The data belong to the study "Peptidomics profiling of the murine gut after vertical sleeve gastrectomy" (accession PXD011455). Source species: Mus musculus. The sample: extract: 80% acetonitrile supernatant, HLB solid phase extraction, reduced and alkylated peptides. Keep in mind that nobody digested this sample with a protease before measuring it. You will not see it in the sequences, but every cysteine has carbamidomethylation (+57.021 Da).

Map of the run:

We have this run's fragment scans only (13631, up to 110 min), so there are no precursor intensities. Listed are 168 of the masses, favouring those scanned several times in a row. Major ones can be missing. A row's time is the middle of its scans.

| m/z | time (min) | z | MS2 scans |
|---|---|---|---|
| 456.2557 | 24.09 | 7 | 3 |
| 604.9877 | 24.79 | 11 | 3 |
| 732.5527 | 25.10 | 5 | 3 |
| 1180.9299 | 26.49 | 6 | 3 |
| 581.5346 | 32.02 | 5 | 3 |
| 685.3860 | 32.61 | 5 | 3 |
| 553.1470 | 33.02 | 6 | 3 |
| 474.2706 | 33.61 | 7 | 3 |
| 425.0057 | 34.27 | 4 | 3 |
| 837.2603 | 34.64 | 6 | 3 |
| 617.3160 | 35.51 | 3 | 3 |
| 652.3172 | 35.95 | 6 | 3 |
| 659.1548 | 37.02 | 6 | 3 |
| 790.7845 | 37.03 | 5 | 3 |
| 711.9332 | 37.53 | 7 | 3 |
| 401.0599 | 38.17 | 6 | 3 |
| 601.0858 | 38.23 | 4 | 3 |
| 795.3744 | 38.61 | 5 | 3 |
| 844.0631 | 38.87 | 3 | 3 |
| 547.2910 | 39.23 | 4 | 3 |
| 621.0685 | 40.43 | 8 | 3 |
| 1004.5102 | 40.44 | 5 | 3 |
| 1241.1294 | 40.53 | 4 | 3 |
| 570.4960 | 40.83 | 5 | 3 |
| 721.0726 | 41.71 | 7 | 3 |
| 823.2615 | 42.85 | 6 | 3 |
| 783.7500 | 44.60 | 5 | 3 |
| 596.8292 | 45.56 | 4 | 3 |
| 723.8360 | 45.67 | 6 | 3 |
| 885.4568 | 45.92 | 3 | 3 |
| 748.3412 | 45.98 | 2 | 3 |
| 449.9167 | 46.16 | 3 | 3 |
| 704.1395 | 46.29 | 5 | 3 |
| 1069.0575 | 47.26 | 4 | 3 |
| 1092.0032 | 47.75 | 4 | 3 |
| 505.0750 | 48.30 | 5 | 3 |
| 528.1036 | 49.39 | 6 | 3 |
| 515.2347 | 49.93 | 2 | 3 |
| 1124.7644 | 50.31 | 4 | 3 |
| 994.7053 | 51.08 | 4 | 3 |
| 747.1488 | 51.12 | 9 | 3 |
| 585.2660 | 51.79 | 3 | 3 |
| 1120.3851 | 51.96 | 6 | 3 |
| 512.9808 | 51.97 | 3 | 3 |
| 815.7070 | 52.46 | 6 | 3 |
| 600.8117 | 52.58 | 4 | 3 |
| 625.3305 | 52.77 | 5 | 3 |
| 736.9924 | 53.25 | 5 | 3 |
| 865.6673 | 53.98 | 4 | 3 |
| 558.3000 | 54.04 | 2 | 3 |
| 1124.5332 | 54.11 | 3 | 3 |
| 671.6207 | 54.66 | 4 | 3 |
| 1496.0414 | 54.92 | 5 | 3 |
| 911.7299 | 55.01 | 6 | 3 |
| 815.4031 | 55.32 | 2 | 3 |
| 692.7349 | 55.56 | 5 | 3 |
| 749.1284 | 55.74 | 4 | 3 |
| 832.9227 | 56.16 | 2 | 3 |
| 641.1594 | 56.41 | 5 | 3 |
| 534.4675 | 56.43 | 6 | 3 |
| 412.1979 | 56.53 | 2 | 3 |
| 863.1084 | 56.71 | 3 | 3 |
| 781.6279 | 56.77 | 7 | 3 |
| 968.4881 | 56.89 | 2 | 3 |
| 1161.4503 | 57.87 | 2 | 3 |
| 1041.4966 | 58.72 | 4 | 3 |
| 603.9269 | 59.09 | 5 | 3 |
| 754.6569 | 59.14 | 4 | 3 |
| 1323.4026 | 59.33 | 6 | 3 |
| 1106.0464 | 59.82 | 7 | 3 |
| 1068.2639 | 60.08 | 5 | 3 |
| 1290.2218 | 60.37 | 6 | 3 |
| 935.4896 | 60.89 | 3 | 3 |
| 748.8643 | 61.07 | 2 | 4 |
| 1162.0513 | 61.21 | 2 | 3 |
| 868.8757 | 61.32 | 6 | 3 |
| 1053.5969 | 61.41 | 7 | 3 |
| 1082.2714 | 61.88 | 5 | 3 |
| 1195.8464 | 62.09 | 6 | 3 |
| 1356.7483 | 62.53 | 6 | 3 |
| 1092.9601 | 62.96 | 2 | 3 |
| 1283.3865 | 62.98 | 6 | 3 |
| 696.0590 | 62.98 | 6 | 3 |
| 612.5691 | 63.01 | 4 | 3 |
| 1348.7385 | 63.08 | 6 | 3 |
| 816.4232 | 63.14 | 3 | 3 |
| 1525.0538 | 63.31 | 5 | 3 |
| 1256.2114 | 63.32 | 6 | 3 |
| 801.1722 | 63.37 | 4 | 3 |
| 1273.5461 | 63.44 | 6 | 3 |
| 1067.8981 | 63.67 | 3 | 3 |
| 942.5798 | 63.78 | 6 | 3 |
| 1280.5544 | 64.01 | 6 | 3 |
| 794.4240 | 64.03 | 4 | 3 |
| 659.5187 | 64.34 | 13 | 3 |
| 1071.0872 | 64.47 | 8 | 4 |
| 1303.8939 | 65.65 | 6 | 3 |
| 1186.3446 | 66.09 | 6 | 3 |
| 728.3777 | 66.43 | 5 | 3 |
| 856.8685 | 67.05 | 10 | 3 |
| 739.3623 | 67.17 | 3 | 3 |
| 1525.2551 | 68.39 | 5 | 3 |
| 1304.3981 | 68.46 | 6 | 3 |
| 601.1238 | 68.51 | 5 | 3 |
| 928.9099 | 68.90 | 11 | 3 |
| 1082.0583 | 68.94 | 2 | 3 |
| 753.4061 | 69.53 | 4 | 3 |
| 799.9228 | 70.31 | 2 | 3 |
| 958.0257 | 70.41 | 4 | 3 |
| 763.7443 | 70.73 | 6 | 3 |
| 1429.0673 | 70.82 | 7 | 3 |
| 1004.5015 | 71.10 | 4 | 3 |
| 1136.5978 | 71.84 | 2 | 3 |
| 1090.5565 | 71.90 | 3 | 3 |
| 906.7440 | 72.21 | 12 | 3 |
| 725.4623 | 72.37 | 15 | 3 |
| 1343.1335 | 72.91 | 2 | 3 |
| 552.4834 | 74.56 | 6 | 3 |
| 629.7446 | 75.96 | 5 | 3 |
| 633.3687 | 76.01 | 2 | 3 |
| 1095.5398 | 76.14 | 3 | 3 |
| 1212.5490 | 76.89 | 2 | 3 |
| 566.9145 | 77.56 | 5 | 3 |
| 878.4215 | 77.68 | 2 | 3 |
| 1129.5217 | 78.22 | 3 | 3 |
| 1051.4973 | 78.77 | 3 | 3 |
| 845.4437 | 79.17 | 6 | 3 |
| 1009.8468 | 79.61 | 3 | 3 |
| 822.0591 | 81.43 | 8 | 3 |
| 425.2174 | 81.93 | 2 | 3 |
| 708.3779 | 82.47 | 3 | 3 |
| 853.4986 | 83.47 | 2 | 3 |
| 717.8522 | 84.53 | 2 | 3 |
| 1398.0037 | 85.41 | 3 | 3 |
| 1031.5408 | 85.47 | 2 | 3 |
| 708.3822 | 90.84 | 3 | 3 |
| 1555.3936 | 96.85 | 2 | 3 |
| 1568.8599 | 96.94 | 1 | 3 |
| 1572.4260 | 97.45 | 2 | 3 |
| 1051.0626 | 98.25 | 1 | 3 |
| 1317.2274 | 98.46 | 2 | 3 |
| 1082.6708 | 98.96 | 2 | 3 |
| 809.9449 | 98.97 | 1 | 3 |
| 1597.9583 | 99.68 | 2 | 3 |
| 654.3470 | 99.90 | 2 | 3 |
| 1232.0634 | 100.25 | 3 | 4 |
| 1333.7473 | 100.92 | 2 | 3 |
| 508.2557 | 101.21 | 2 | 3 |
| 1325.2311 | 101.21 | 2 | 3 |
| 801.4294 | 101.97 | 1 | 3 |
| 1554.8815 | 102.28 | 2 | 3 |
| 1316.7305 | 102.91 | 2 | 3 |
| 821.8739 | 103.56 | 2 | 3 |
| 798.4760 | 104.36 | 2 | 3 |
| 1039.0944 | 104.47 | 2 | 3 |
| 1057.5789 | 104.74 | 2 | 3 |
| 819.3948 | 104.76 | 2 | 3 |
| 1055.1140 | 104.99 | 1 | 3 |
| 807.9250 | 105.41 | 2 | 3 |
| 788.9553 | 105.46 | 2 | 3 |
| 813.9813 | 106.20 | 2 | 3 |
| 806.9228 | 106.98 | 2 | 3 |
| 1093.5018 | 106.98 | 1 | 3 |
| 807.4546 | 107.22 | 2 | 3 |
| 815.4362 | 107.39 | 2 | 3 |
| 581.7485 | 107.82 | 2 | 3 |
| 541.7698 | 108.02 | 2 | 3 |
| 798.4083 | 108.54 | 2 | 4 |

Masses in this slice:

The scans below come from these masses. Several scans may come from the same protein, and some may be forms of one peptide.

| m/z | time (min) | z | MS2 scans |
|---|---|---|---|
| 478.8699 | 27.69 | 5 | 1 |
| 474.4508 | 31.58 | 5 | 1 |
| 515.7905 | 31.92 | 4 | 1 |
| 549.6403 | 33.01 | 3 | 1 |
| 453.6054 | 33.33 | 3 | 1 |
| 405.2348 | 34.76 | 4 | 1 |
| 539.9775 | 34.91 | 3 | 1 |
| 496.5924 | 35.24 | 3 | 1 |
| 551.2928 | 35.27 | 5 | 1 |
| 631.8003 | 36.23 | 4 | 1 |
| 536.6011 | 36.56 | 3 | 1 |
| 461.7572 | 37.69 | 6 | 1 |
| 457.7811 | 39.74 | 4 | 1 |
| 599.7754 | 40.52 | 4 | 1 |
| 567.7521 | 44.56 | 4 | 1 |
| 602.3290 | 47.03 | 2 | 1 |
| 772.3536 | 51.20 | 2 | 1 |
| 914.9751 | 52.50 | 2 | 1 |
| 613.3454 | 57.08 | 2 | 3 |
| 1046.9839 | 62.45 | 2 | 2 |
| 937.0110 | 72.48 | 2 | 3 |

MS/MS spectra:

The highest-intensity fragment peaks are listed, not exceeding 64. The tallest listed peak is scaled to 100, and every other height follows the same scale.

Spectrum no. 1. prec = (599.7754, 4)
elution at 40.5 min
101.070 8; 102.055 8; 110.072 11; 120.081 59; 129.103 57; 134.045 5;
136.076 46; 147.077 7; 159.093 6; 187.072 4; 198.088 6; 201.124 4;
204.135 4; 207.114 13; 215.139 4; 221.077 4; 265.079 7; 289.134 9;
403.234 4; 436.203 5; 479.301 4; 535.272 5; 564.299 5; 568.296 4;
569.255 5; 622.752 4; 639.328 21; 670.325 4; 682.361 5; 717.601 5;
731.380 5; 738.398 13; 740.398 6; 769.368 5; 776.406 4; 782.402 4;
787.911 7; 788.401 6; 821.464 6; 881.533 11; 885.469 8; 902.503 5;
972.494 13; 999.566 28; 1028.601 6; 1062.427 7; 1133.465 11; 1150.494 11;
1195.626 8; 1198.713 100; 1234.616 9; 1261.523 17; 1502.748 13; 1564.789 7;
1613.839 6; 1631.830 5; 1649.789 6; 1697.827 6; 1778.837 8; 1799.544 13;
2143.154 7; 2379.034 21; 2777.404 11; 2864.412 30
Sequence: KWKDDNCDAQYSFVCKFKG (99%)
Ions assigned: Q immonium 101.070 | F immonium 120.081 | Y immonium 136.076 | W immonium 159.093 | y2 204.135 | internal CKF 436.203 | y4 479.301 | internal FVCK 535.272 | internal CKFK 564.299 | b10-NH3++ 622.752 | y5 639.328 | y6 738.398 | b6-H2O 769.368 | y7 885.469 | y8 972.494 | b8 1062.427 | b9 1133.465 | b10 1261.523

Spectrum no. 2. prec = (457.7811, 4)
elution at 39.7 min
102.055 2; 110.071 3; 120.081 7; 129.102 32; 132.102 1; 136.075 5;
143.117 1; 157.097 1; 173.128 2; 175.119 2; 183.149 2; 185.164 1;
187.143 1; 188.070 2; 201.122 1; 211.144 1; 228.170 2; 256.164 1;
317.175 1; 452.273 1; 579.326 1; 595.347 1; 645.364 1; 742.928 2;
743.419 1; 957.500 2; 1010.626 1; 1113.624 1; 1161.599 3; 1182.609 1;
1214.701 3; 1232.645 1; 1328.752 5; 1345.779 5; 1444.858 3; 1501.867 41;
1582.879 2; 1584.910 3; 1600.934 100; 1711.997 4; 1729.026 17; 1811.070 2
Sequence: VKVGVNGFGRIGRLVTR (90%)
Ions assigned: F immonium 120.081 | internal VG-CO 129.102 | internal VG 157.097 | internal VT-CO 173.128 | y1 175.119 | internal VT 201.122 | b2-NH3 211.144 | b2 228.170 | internal VGV 256.164 | y14-NH3++ 742.928 | y9-NH3 1010.626 | y11-NH3 1214.701 | y12-NH3 1328.752 | y12 1345.779 | y13 1444.858 | y14 1501.867 | y15 1600.934 | y16-NH3 1711.997 | y16 1729.026

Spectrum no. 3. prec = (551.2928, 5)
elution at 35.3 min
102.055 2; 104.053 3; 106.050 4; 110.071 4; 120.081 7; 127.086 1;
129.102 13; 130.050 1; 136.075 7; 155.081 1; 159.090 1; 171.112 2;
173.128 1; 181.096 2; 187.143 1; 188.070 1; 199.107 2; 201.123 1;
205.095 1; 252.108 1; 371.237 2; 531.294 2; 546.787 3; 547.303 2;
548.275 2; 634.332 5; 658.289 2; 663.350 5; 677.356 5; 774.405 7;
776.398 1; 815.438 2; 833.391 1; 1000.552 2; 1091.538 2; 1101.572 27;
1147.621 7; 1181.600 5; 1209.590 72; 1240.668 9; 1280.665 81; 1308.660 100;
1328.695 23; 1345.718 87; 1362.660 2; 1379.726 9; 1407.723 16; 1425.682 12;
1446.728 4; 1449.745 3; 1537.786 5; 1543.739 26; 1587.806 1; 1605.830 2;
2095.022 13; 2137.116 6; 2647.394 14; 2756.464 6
Sequence: MQYNRRFVNVVPTFGKKKGPNANS (90%)
Ions assigned: M immonium 104.053 | y1 106.050 | F immonium 120.081 | internal GP-CO 127.086 | Y immonium 136.075 | internal GP 155.081 | internal PT-CO 171.112 | internal PT-H2O 181.096 | internal PT 199.107 | internal FG 205.095 | internal PTFGK 531.294 | b8++ 548.275 | y8 815.438 | y10 1000.552 | y11 1147.621 | a9 1181.600 | b9 1209.590 | a10 1280.665 | b10 1308.660 | y13-NH3 1328.695 | y13 1345.718 | a11 1379.726 | b11 1407.723 | b13-H2O 1587.806 | b13 1605.830 | b23 2647.394

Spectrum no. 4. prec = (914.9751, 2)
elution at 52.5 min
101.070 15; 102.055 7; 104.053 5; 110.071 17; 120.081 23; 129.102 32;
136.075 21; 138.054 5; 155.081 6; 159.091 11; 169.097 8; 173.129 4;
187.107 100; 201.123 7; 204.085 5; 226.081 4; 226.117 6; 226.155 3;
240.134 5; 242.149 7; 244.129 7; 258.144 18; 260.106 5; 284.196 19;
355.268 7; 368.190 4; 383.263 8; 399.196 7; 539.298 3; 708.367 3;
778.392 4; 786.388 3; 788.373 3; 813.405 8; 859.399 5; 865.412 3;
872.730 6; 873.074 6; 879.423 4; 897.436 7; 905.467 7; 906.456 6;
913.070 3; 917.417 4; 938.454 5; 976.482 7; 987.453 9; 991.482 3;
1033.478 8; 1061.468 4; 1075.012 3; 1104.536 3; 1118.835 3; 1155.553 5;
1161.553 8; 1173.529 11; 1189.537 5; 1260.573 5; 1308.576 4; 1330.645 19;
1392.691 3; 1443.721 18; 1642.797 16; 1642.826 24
Sequence: IGIVSWGTKNCNIQAPA (90%)
Ions assigned: Q immonium 101.070 | W immonium 159.091 | y2-H2O 169.097 | y2 187.107 | y3-H2O 240.134 | y3 258.144 | b3 284.196 | a4 355.268 | y4-H2O 368.190 | b4 383.263 | b15-NH3++ 813.405 | p-NH3++ 906.456 | y11-H2O 1155.553 | b12 1330.645 | b13 1443.721 | b15 1642.826

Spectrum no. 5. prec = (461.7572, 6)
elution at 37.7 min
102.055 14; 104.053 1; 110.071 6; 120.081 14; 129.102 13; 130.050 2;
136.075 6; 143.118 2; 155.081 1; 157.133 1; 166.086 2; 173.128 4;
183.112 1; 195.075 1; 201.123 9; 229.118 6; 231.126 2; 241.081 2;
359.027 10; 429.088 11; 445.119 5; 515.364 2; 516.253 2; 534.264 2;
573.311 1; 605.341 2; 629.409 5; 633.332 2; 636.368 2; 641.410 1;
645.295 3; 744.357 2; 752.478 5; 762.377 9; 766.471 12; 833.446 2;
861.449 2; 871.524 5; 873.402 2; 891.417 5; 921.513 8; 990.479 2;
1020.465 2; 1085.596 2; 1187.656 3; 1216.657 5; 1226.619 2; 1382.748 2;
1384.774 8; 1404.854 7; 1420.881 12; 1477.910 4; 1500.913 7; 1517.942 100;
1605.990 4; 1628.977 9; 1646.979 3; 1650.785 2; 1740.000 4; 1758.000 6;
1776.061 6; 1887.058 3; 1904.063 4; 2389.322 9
Sequence: VEFTREVEEEPGLRSLKHNKRVL (99%)
Ions assigned: E immonium 102.055 | H immonium 110.071 | F immonium 120.081 | internal PG 155.081 | a2 201.123 | b2 229.118 | y4 515.364 | internal EFTR 534.264 | a5 605.341 | y5 629.409 | b5 633.332 | b6-H2O 744.357 | b6 762.377 | y6 766.471 | a7 833.446 | b7 861.449 | b8 990.479 | y12 1420.881 | y13-NH3 1500.913 | y13 1517.942 | y14-H2O 1628.977 | y14 1646.979 | y15-H2O 1758.000 | y16-H2O 1887.058

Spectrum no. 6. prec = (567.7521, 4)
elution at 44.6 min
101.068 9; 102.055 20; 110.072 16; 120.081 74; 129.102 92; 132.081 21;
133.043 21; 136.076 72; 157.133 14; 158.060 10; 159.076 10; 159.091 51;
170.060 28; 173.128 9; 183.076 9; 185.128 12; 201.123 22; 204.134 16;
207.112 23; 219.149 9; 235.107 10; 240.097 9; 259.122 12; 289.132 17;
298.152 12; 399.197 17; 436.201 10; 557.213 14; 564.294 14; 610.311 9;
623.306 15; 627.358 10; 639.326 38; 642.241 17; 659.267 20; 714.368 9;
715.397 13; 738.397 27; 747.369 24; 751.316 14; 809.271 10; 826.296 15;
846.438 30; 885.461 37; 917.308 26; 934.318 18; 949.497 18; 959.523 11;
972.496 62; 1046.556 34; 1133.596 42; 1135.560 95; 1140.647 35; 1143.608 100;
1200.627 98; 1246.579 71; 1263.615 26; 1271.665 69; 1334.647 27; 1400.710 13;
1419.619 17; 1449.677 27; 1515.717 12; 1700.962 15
Compared with scan 1, the neutral mass is about 128.09 Da lighter. Recurring here: that scan's y2, y5, y6, y7 and y8.
Sequence: WKDDNCDAQYSFVCKFKG (99%)
Ions assigned: F immonium 120.081 | C(cam) immonium 133.043 | Y immonium 136.076 | W immonium 159.091 | y2 204.134 | internal SF-CO 207.112 | internal SF 235.107 | internal CK 289.132 | b2-NH3 298.152 | internal CKF 436.201 | internal CKFK 564.294 | y10-H2O++ 623.306 | y5 639.326 | b5-NH3 642.241 | y6 738.397 | y7 885.461 | b7-NH3 917.308 | y8 972.496 | y9 1135.560 | y10-NH3 1246.579 | y10 1263.615 | y11 1334.647 | y12 1449.677

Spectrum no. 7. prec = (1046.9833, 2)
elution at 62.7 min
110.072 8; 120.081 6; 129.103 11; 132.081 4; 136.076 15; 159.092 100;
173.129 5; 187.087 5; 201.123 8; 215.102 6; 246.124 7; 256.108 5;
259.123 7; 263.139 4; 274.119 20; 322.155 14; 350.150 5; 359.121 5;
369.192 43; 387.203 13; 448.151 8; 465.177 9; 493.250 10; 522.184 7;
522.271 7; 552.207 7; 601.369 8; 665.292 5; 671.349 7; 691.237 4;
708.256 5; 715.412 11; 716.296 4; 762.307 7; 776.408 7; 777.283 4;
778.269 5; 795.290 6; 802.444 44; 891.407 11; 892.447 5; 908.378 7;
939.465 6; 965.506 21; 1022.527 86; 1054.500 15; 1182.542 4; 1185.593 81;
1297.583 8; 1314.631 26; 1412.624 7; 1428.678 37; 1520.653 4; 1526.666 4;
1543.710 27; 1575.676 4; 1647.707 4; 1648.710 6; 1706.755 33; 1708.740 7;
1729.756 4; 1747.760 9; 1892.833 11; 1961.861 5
Sequence: ISWYDNEYGYSNRVVDL (99%)
Ions assigned: Y immonium 136.076 | W immonium 159.092 | a2 173.129 | b2 201.123 | internal VD 215.102 | internal SW-CO 246.124 | internal SW-H2O 256.108 | internal SW 274.119 | internal WY-CO 322.155 | internal WY 350.150 | internal DNE 359.121 | b3-H2O 369.192 | b3 387.203 | internal WYD 465.177 | internal YDNE 522.184 | internal SWYD 552.207 | y5 601.369 | b5 665.292 | y6 715.412 | b6-NH3 762.307 | y7 802.444 | b7 908.378 | y8 965.506 | y9 1022.527 | y10 1185.593 | y11 1314.631 | y12 1428.678 | y13-NH3 1526.666 | y13 1543.710 | b13 1648.710 | y14 1706.755 | b14-H2O 1729.756 | b14 1747.760 | y15 1892.833 | b16 1961.861

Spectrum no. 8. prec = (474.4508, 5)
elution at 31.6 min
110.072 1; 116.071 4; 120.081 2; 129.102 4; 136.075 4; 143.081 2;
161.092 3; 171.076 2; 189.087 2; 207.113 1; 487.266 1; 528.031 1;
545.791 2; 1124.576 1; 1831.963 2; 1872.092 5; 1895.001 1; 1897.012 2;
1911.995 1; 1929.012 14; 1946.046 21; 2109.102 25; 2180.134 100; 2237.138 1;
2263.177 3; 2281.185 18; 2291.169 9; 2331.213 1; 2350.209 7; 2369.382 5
Sequence: STAYPGRGAQVRLSSGRASFGSR (60%)
Ions assigned: F immonium 120.081 | Y immonium 136.075 | a2 161.092 | b2-H2O 171.076 | b2 189.087 | y11 1124.576 | y18-NH3 1831.963 | y19-NH3 1929.012 | y19 1946.046 | y20 2109.102 | y21 2180.134 | y22-H2O 2263.177 | y22 2281.185

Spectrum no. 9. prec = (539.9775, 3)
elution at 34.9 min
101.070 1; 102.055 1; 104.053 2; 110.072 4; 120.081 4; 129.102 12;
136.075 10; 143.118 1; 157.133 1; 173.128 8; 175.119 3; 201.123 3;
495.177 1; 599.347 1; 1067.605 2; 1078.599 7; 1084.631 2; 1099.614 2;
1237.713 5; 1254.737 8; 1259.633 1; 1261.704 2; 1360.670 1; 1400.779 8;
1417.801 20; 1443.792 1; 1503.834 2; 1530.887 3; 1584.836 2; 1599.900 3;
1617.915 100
Sequence: SLYGLGSSRPRVAVR (90%)
Ions assigned: Y immonium 136.075 | a2 173.128 | y1 175.119 | b2 201.123 | y10-NH3 1067.605 | y10 1084.631 | y12-NH3 1237.713 | y12 1254.737 | y13-NH3 1400.779 | y13 1417.801 | b14 1443.792 | y14 1530.887 | p 1617.915

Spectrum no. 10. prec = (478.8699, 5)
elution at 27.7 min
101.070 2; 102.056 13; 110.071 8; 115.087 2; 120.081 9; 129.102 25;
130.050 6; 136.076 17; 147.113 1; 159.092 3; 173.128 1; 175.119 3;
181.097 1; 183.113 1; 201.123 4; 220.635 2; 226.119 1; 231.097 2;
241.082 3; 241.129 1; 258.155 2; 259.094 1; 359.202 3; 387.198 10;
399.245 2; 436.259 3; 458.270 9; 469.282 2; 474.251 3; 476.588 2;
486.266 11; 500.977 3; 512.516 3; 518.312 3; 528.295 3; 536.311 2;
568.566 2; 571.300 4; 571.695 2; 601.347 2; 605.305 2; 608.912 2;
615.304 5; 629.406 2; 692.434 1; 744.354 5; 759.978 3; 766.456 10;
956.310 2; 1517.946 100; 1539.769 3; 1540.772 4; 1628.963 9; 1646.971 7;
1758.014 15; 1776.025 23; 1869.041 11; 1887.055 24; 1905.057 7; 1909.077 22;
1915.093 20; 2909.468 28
Compared with scan 5, this peptide measures about 375.19 Da lighter. The peaks in common include scan 5's y5, y6, y13 and y14. Moved by the same mass: scan 5's b6 to 387.198 (b3 here), b7 to 486.266 (b4 here), b8 to 615.304 (b5 here).
Sequence: TREVEEEPGLRSLKHNKRVL (90%)
Ions assigned: E immonium 102.056 | H immonium 110.071 | internal SL-CO 173.128 | internal SL-H2O 183.113 | internal SL 201.123 | internal EE-CO 231.097 | internal EE-H2O 241.082 | b2-NH3 241.129 | b2 258.155 | internal EE 259.094 | a3 359.202 | b3 387.198 | internal NKR 399.245 | a4 458.270 | b4 486.266 | b5 615.304 | y5 629.406 | b6 744.354 | y6 766.456 | y13 1517.946 | y14-H2O 1628.963 | y14 1646.971 | y15-H2O 1758.014 | y15 1776.025 | y16-H2O 1887.055 | y16 1905.057

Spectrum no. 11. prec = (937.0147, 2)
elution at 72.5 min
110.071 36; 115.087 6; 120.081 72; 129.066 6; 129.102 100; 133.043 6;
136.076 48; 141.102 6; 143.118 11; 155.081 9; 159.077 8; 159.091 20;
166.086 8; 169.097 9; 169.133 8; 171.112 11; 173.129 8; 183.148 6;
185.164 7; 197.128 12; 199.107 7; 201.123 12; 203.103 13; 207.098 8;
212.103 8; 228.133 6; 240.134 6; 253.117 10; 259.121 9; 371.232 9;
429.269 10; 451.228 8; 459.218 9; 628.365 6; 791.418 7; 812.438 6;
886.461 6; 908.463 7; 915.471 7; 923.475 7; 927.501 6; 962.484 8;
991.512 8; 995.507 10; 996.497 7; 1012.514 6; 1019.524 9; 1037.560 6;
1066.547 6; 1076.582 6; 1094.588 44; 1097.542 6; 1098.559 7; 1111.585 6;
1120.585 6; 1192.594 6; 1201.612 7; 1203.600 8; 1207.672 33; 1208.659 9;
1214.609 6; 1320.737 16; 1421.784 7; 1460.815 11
Sequence: AVLSKEYGFVLLTGAASF (90%)
Ions assigned: F immonium 120.081 | Y immonium 136.076 | a2 143.118 | y1 166.086 | b2 171.112 | y2 253.117 | b4 371.232 | b6 628.365 | b7 791.418 | b9 995.507 | b10-H2O 1076.582 | b10 1094.588 | b11 1207.672 | b12 1320.737 | b13 1421.784 | b14-H2O 1460.815

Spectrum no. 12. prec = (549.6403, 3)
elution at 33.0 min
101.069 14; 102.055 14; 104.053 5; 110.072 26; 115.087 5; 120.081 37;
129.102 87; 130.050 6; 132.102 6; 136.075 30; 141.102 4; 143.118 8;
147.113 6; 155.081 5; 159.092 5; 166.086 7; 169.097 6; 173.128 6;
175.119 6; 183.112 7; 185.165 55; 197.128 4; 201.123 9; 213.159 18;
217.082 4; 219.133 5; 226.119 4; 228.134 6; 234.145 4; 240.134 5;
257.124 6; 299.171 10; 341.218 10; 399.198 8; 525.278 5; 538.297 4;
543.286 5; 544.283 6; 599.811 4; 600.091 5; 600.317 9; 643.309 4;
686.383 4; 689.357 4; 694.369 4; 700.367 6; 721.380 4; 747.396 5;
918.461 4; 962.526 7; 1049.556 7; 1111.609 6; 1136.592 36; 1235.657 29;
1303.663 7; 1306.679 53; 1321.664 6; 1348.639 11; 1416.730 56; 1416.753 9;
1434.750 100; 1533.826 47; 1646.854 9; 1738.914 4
Sequence: IVQAVSSSKERSGVSL (99%)
Ions assigned: Q immonium 101.069 | E immonium 102.055 | y1 132.102 | a2 185.165 | y2-H2O 201.123 | b2 213.159 | y2 219.133 | internal VQ 228.134 | internal VQA 299.171 | b3 341.218 | y10++ 525.278 | y7 747.396 | y9 962.526 | y10 1049.556 | y11 1136.592 | y12 1235.657 | y14-H2O 1416.753 | y14 1434.750 | y15 1533.826

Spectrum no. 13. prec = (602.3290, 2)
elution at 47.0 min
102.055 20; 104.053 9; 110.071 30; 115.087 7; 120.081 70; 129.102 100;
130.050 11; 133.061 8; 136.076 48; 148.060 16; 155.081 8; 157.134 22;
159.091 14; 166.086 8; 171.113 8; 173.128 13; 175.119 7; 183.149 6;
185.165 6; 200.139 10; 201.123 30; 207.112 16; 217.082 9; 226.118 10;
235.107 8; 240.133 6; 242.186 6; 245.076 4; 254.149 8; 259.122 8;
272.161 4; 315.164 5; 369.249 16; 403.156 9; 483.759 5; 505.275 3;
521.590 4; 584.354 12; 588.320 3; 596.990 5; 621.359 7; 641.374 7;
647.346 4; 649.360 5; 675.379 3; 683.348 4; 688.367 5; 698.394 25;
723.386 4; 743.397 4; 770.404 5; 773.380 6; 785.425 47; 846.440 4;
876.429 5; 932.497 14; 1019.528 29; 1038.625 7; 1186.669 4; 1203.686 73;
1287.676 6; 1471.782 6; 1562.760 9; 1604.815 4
Sequence: ALSFSGGPGALRA (99%)
Ions assigned: F immonium 120.081 | a2 157.134 | internal PGA 226.118 | b3-H2O 254.149 | b3 272.161 | y6 584.354 | y7 641.374 | y8 698.394 | y9 785.425 | y10 932.497 | y11 1019.528

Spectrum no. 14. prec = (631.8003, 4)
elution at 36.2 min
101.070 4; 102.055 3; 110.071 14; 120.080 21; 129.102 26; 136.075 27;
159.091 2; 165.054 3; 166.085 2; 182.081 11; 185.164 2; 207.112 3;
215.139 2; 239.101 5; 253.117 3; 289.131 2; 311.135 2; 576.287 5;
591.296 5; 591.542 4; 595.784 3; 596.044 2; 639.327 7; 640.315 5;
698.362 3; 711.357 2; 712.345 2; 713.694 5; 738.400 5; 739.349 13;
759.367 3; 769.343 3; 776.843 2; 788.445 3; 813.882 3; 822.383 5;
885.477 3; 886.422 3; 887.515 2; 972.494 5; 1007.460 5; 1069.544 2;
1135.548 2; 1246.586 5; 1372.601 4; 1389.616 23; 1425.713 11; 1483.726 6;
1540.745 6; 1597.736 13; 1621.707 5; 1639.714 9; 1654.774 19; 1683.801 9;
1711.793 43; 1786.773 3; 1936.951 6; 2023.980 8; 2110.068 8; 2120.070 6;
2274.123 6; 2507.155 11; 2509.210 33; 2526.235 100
Compared with scan 1, this peptide measures about 128.10 Da heavier. Shared peaks include that scan's y5, y6 and y8. Shifted by that mass: that scan's b10 to 1389.616 (b11 here).
Sequence: KKWKDDNCDAQYSFVCKFKG (90%)
Ions assigned: Q immonium 101.070 | F immonium 120.080 | b2++ 129.102 | Y immonium 136.075 | W immonium 159.091 | y5 639.327 | y6 738.400 | b12++ 776.843 | y8 972.494 | y9 1135.548 | y10-NH3 1246.586 | b11-NH3 1372.601 | b11 1389.616 | b13-H2O 1621.707 | b13 1639.714 | b14 1786.773

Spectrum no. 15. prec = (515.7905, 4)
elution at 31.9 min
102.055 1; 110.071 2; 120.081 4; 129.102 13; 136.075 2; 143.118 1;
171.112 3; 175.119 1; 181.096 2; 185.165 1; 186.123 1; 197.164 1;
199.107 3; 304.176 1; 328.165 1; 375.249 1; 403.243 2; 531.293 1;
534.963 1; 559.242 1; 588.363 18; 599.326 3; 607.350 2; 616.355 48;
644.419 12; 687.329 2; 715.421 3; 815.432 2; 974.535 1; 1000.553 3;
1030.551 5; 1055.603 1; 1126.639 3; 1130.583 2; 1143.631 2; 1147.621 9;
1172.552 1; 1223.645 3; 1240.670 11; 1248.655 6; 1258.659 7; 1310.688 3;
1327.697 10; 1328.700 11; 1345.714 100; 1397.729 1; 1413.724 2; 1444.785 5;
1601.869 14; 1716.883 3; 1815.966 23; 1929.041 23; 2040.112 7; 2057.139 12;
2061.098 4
Compared with scan 3, the neutral mass is about 692.29 Da lighter. Recurring here: that scan's y8, y10, y11 and y13. Shifted by that mass: that scan's b10 to 616.355 (b5 here), b11 to 715.421 (b6 here).
Sequence: RFVNVVPTFGKKKGPNANS (99%)
Ions assigned: F immonium 120.081 | internal PT-CO 171.112 | internal PT-H2O 181.096 | internal GK 186.123 | internal PT 199.107 | b2 304.176 | a3 375.249 | b3 403.243 | internal PTFGK 531.293 | y6 559.242 | a5 588.363 | b5-NH3 599.326 | b5 616.355 | y7 687.329 | b6 715.421 | y8 815.432 | y10 1000.553 | y11-NH3 1130.583 | y11 1147.621 | y12 1248.655 | y13-H2O 1327.697 | y13-NH3 1328.700 | y13 1345.714 | y14 1444.785

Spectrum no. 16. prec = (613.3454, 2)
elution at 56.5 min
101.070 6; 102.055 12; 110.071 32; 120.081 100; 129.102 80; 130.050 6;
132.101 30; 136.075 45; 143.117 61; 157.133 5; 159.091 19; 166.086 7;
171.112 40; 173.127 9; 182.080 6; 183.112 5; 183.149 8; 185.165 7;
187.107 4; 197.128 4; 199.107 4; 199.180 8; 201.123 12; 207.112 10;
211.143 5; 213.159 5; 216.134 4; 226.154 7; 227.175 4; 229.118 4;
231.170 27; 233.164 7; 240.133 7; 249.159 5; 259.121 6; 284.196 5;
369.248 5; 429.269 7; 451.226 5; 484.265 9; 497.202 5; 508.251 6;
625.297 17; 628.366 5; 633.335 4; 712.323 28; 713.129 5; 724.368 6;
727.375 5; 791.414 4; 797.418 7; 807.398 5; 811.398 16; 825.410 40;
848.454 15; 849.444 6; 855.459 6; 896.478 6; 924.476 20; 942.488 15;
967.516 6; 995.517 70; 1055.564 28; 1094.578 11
Against scan 11, this peptide measures about 647.34 Da lighter. Shared peaks include scan 11's b2, b6, b9 and b10.
Sequence: AVLSKEYGFVL (99%)
Ions assigned: E immonium 102.055 | F immonium 120.081 | y1 132.101 | Y immonium 136.075 | a2 143.117 | b2 171.112 | internal LS-CO 173.127 | internal LS-H2O 183.112 | internal LS 201.123 | y2-H2O 213.159 | internal SK 216.134 | y2 231.170 | b3 284.196 | internal EYGF 497.202 | b6 628.366 | y6 727.375 | b8 848.454 | y7 855.459 | y8-H2O 924.476 | y8 942.488 | a9 967.516 | b9 995.517 | y9 1055.564 | b10 1094.578

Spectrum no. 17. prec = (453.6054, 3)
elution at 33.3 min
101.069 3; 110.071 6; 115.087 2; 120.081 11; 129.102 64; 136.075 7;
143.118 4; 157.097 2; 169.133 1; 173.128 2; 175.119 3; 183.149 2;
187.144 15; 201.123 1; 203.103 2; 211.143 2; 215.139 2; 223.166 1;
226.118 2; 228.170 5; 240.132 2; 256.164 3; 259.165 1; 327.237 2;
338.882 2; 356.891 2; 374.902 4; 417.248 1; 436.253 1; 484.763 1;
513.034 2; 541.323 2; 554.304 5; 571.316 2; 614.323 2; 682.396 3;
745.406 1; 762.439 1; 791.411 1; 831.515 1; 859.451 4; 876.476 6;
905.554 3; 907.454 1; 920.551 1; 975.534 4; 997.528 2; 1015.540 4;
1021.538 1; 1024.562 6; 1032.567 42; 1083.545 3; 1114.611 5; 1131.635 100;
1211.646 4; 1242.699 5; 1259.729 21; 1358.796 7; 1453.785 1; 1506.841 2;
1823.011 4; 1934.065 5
Relative to scan 2, this peptide measures about 469.30 Da lighter. Shared peaks include scan 2's b2 and y1. Shifted by that mass: that scan's y12 to 876.476 (y8 here), y14 to 1032.567 (y10 here), y15 to 1131.635 (y11 here), y16 to 1259.729 (y12 here).
Sequence: VKVGVNGFGRIGR (99%)
Ions assigned: F immonium 120.081 | internal VG-CO 129.102 | internal VG 157.097 | y1 175.119 | b2-NH3 211.143 | b2 228.170 | internal VGV 256.164 | b3 327.237 | y5-NH3 541.323 | y7-NH3 745.406 | y7 762.439 | y8-NH3 859.451 | y8 876.476 | y10-NH3 1015.540 | y10 1032.567 | y11-NH3 1114.611 | y11 1131.635 | y12-NH3 1242.699 | y12 1259.729 | p 1358.796

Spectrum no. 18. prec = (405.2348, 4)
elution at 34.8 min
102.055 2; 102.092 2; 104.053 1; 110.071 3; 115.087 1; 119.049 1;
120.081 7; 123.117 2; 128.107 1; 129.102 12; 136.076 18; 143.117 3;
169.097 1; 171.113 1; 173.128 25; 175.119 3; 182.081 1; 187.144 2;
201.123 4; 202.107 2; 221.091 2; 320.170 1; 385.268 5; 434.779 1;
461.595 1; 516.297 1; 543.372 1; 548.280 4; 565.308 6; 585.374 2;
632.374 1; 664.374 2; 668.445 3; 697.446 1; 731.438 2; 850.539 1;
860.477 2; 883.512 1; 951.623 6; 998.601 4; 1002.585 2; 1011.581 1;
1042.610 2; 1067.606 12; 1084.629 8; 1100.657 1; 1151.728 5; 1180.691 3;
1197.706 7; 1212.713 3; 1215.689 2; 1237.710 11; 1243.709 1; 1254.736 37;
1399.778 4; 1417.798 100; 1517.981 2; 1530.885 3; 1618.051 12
Same neutral mass as scan 9, in a different charge state and at about the same time. Shared peaks include scan 9's b2, y1, y10, y12, y13 and y14.
Sequence: SLYGLGSSRPRVAVR (99%)
Ions assigned: Y immonium 136.076 | internal GL-CO 143.117 | internal GL 171.113 | a2 173.128 | y1 175.119 | b2 201.123 | internal YG 221.091 | y6 697.446 | y10-NH3 1067.606 | y10 1084.629 | y11-NH3 1180.691 | y11 1197.706 | y12-NH3 1237.710 | y12 1254.736 | y13-H2O 1399.778 | y13 1417.798 | y14 1530.885

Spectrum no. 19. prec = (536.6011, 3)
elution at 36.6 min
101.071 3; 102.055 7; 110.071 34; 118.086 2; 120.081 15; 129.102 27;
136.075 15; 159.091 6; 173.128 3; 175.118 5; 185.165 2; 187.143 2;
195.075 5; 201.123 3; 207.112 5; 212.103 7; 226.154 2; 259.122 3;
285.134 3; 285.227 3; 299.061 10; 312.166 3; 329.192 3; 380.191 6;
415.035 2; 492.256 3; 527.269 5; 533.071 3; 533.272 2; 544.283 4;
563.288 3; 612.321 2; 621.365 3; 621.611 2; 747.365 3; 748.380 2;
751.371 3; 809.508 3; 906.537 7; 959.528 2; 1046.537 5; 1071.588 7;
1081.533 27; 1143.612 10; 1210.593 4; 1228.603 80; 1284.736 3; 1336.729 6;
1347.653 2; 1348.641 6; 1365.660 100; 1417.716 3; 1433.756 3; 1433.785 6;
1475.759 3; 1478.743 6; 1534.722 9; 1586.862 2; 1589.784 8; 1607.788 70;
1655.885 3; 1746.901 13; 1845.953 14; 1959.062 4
Sequence: [Acetyl]-SIHFSSRSTAYPGR (99%)
Ions assigned: a1 102.055 | H immonium 110.071 | F immonium 120.081 | Y immonium 136.075 | y1 175.118 | internal HF 285.134 | y3-NH3 312.166 | y3 329.192 | b3 380.191 | y4 492.256 | y5 563.288 | y7 751.371 | y10 1081.533 | y11-H2O 1210.593 | y11 1228.603 | y12-H2O 1347.653 | y12-NH3 1348.641 | y12 1365.660 | y13 1478.743 | p 1607.788

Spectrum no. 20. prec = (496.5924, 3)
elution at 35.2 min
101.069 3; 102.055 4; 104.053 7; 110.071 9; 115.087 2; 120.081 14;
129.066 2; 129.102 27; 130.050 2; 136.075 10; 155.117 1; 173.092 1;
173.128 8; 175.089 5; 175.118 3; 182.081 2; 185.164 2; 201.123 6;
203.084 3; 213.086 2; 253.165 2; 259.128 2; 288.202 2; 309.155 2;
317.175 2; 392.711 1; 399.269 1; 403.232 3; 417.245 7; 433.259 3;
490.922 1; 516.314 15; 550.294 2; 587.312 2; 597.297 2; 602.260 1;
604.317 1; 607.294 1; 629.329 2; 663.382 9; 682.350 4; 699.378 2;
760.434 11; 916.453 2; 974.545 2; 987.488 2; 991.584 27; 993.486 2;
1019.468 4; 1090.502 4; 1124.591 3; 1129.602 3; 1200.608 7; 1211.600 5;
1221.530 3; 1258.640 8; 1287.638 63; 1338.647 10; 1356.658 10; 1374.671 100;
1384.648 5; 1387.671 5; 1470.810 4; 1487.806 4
Sequence: LSSGRASFGSRSLY (99%)
Ions assigned: F immonium 120.081 | Y immonium 136.075 | a2 173.128 | y1 182.081 | b2 201.123 | b12++ 597.297 | y6 682.350 | y8 916.453 | y9 987.488 | y11 1200.608 | y12 1287.638 | y13-H2O 1356.658 | y13 1374.671

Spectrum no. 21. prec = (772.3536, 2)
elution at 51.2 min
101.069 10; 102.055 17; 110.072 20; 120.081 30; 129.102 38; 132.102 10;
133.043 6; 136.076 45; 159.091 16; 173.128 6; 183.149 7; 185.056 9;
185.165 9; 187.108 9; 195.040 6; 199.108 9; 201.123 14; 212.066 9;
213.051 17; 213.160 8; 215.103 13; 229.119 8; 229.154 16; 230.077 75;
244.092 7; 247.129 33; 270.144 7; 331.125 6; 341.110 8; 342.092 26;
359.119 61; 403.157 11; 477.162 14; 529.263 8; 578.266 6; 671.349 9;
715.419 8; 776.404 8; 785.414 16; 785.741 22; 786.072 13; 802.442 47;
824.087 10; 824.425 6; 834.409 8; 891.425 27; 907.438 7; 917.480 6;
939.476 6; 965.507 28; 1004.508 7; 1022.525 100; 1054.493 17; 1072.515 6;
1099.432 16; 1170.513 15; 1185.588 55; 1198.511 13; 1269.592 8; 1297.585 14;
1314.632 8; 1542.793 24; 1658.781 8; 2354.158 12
Against scan 7, the neutral mass is about 549.26 Da lighter. Shared peaks include that scan's y7, y8, y9, y10 and y11. Moved by the same mass: scan 7's b7 to 359.119 (b3 here), b14 to 1198.511 (b10 here).
Sequence: DNEYGYSNRVVDL (99%)
Ions assigned: E immonium 102.055 | y1 132.102 | Y immonium 136.076 | internal VD-CO 187.108 | b2-H2O 212.066 | b2-NH3 213.051 | internal VD 215.103 | y2-H2O 229.119 | b2 230.077 | internal NE 244.092 | y2 247.129 | a3 331.125 | b3-H2O 341.110 | b3-NH3 342.092 | b3 359.119 | y7-NH3 785.414 | y7 802.442 | y8 965.507 | y9-H2O 1004.508 | y9 1022.525 | a10 1170.513 | y10 1185.588 | b10 1198.511 | a11 1269.592 | b11 1297.585 | y11 1314.632

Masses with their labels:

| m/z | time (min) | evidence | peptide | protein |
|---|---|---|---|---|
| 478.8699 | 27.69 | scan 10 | TREVEEEPGLRSLKHNKRVL | Hyou1 |
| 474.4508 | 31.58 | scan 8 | STAYPGRGAQVRLSSGRASFGSR (uncertain) | Krt7 (or a close relative), if the peptide is right |
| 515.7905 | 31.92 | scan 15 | RFVNVVPTFGKKKGPNANS | Fau |
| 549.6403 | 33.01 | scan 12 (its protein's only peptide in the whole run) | IVQAVSSSKERSGVSL | H1-1 (rests on one peptide) |
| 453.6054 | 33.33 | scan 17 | VKVGVNGFGRIGR | Gapdh |
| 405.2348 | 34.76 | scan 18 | SLYGLGSSRPRVAVR | Krt7 (or a close relative) |
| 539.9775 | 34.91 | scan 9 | SLYGLGSSRPRVAVR | Krt7 (or a close relative) |
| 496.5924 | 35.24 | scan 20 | LSSGRASFGSRSLY | Krt7 (or a close relative) |
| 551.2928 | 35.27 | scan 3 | MQYNRRFVNVVPTFGKKKGPNANS | Fau |
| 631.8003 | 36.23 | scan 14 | KKWKDDNCDAQYSFVCKFKG | Reg1 |
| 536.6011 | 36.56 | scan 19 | [Acetyl]-SIHFSSRSTAYPGR | Krt7 (or a close relative) |
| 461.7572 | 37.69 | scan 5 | VEFTREVEEEPGLRSLKHNKRVL | Hyou1 |
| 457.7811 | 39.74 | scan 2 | VKVGVNGFGRIGRLVTR | Gapdh |
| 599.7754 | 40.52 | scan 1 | KWKDDNCDAQYSFVCKFKG | Reg1 |
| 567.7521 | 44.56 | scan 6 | WKDDNCDAQYSFVCKFKG | Reg1 |
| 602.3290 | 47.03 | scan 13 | ALSFSGGPGALRA | Krt7 (or a close relative) |
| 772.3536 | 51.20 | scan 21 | DNEYGYSNRVVDL | Gapdh (or a close relative) |
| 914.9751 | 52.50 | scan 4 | IGIVSWGTKNCNIQAPA | Ctrl |
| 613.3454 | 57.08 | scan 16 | AVLSKEYGFVL | Mgst3 |
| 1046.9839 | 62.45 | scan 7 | ISWYDNEYGYSNRVVDL | Gapdh |
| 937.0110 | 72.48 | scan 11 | AVLSKEYGFVLLTGAASF | Mgst3 |

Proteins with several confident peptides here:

- Scans 1, 6 and 14: 3 peptides of Lithostathine-1 (Reg1, P43137). These scans cover residues 146-165 of its 165 residues.
- Scans 2, 7, 17 and 21: 4 peptides of Glyceraldehyde-3-phosphate dehydrogenase (Gapdh, P16858). These scans cover residues 2-18 and 309-325 of its 333 residues. 1 of the peptides could also come from a close relative.
- Scans 3 and 15: 2 peptides of Ubiquitin-like FUBI-ribosomal protein eS30 fusion protein (Fau, P62862). These scans cover residues 110-133 of its 133 residues.
- Scans 5 and 10: 2 peptides of Hypoxia up-regulated protein 1 (Hyou1, Q9JKR6). These scans cover residues 447-469 of its 999 residues.
- Scans 9, 13, 18, 19 and 20: 4 peptides of Keratin, type II cytoskeletal 7 (Krt7, Q9DCV7). These scans cover residues 2-15, 21-46 and 430-442 of its 457 residues. Scan 8 may belong here too.
- Scans 11 and 16: 2 peptides of Glutathione S-transferase 3, mitochondrial (Mgst3, Q9CPU4). These scans cover residues 2-19 of its 153 residues.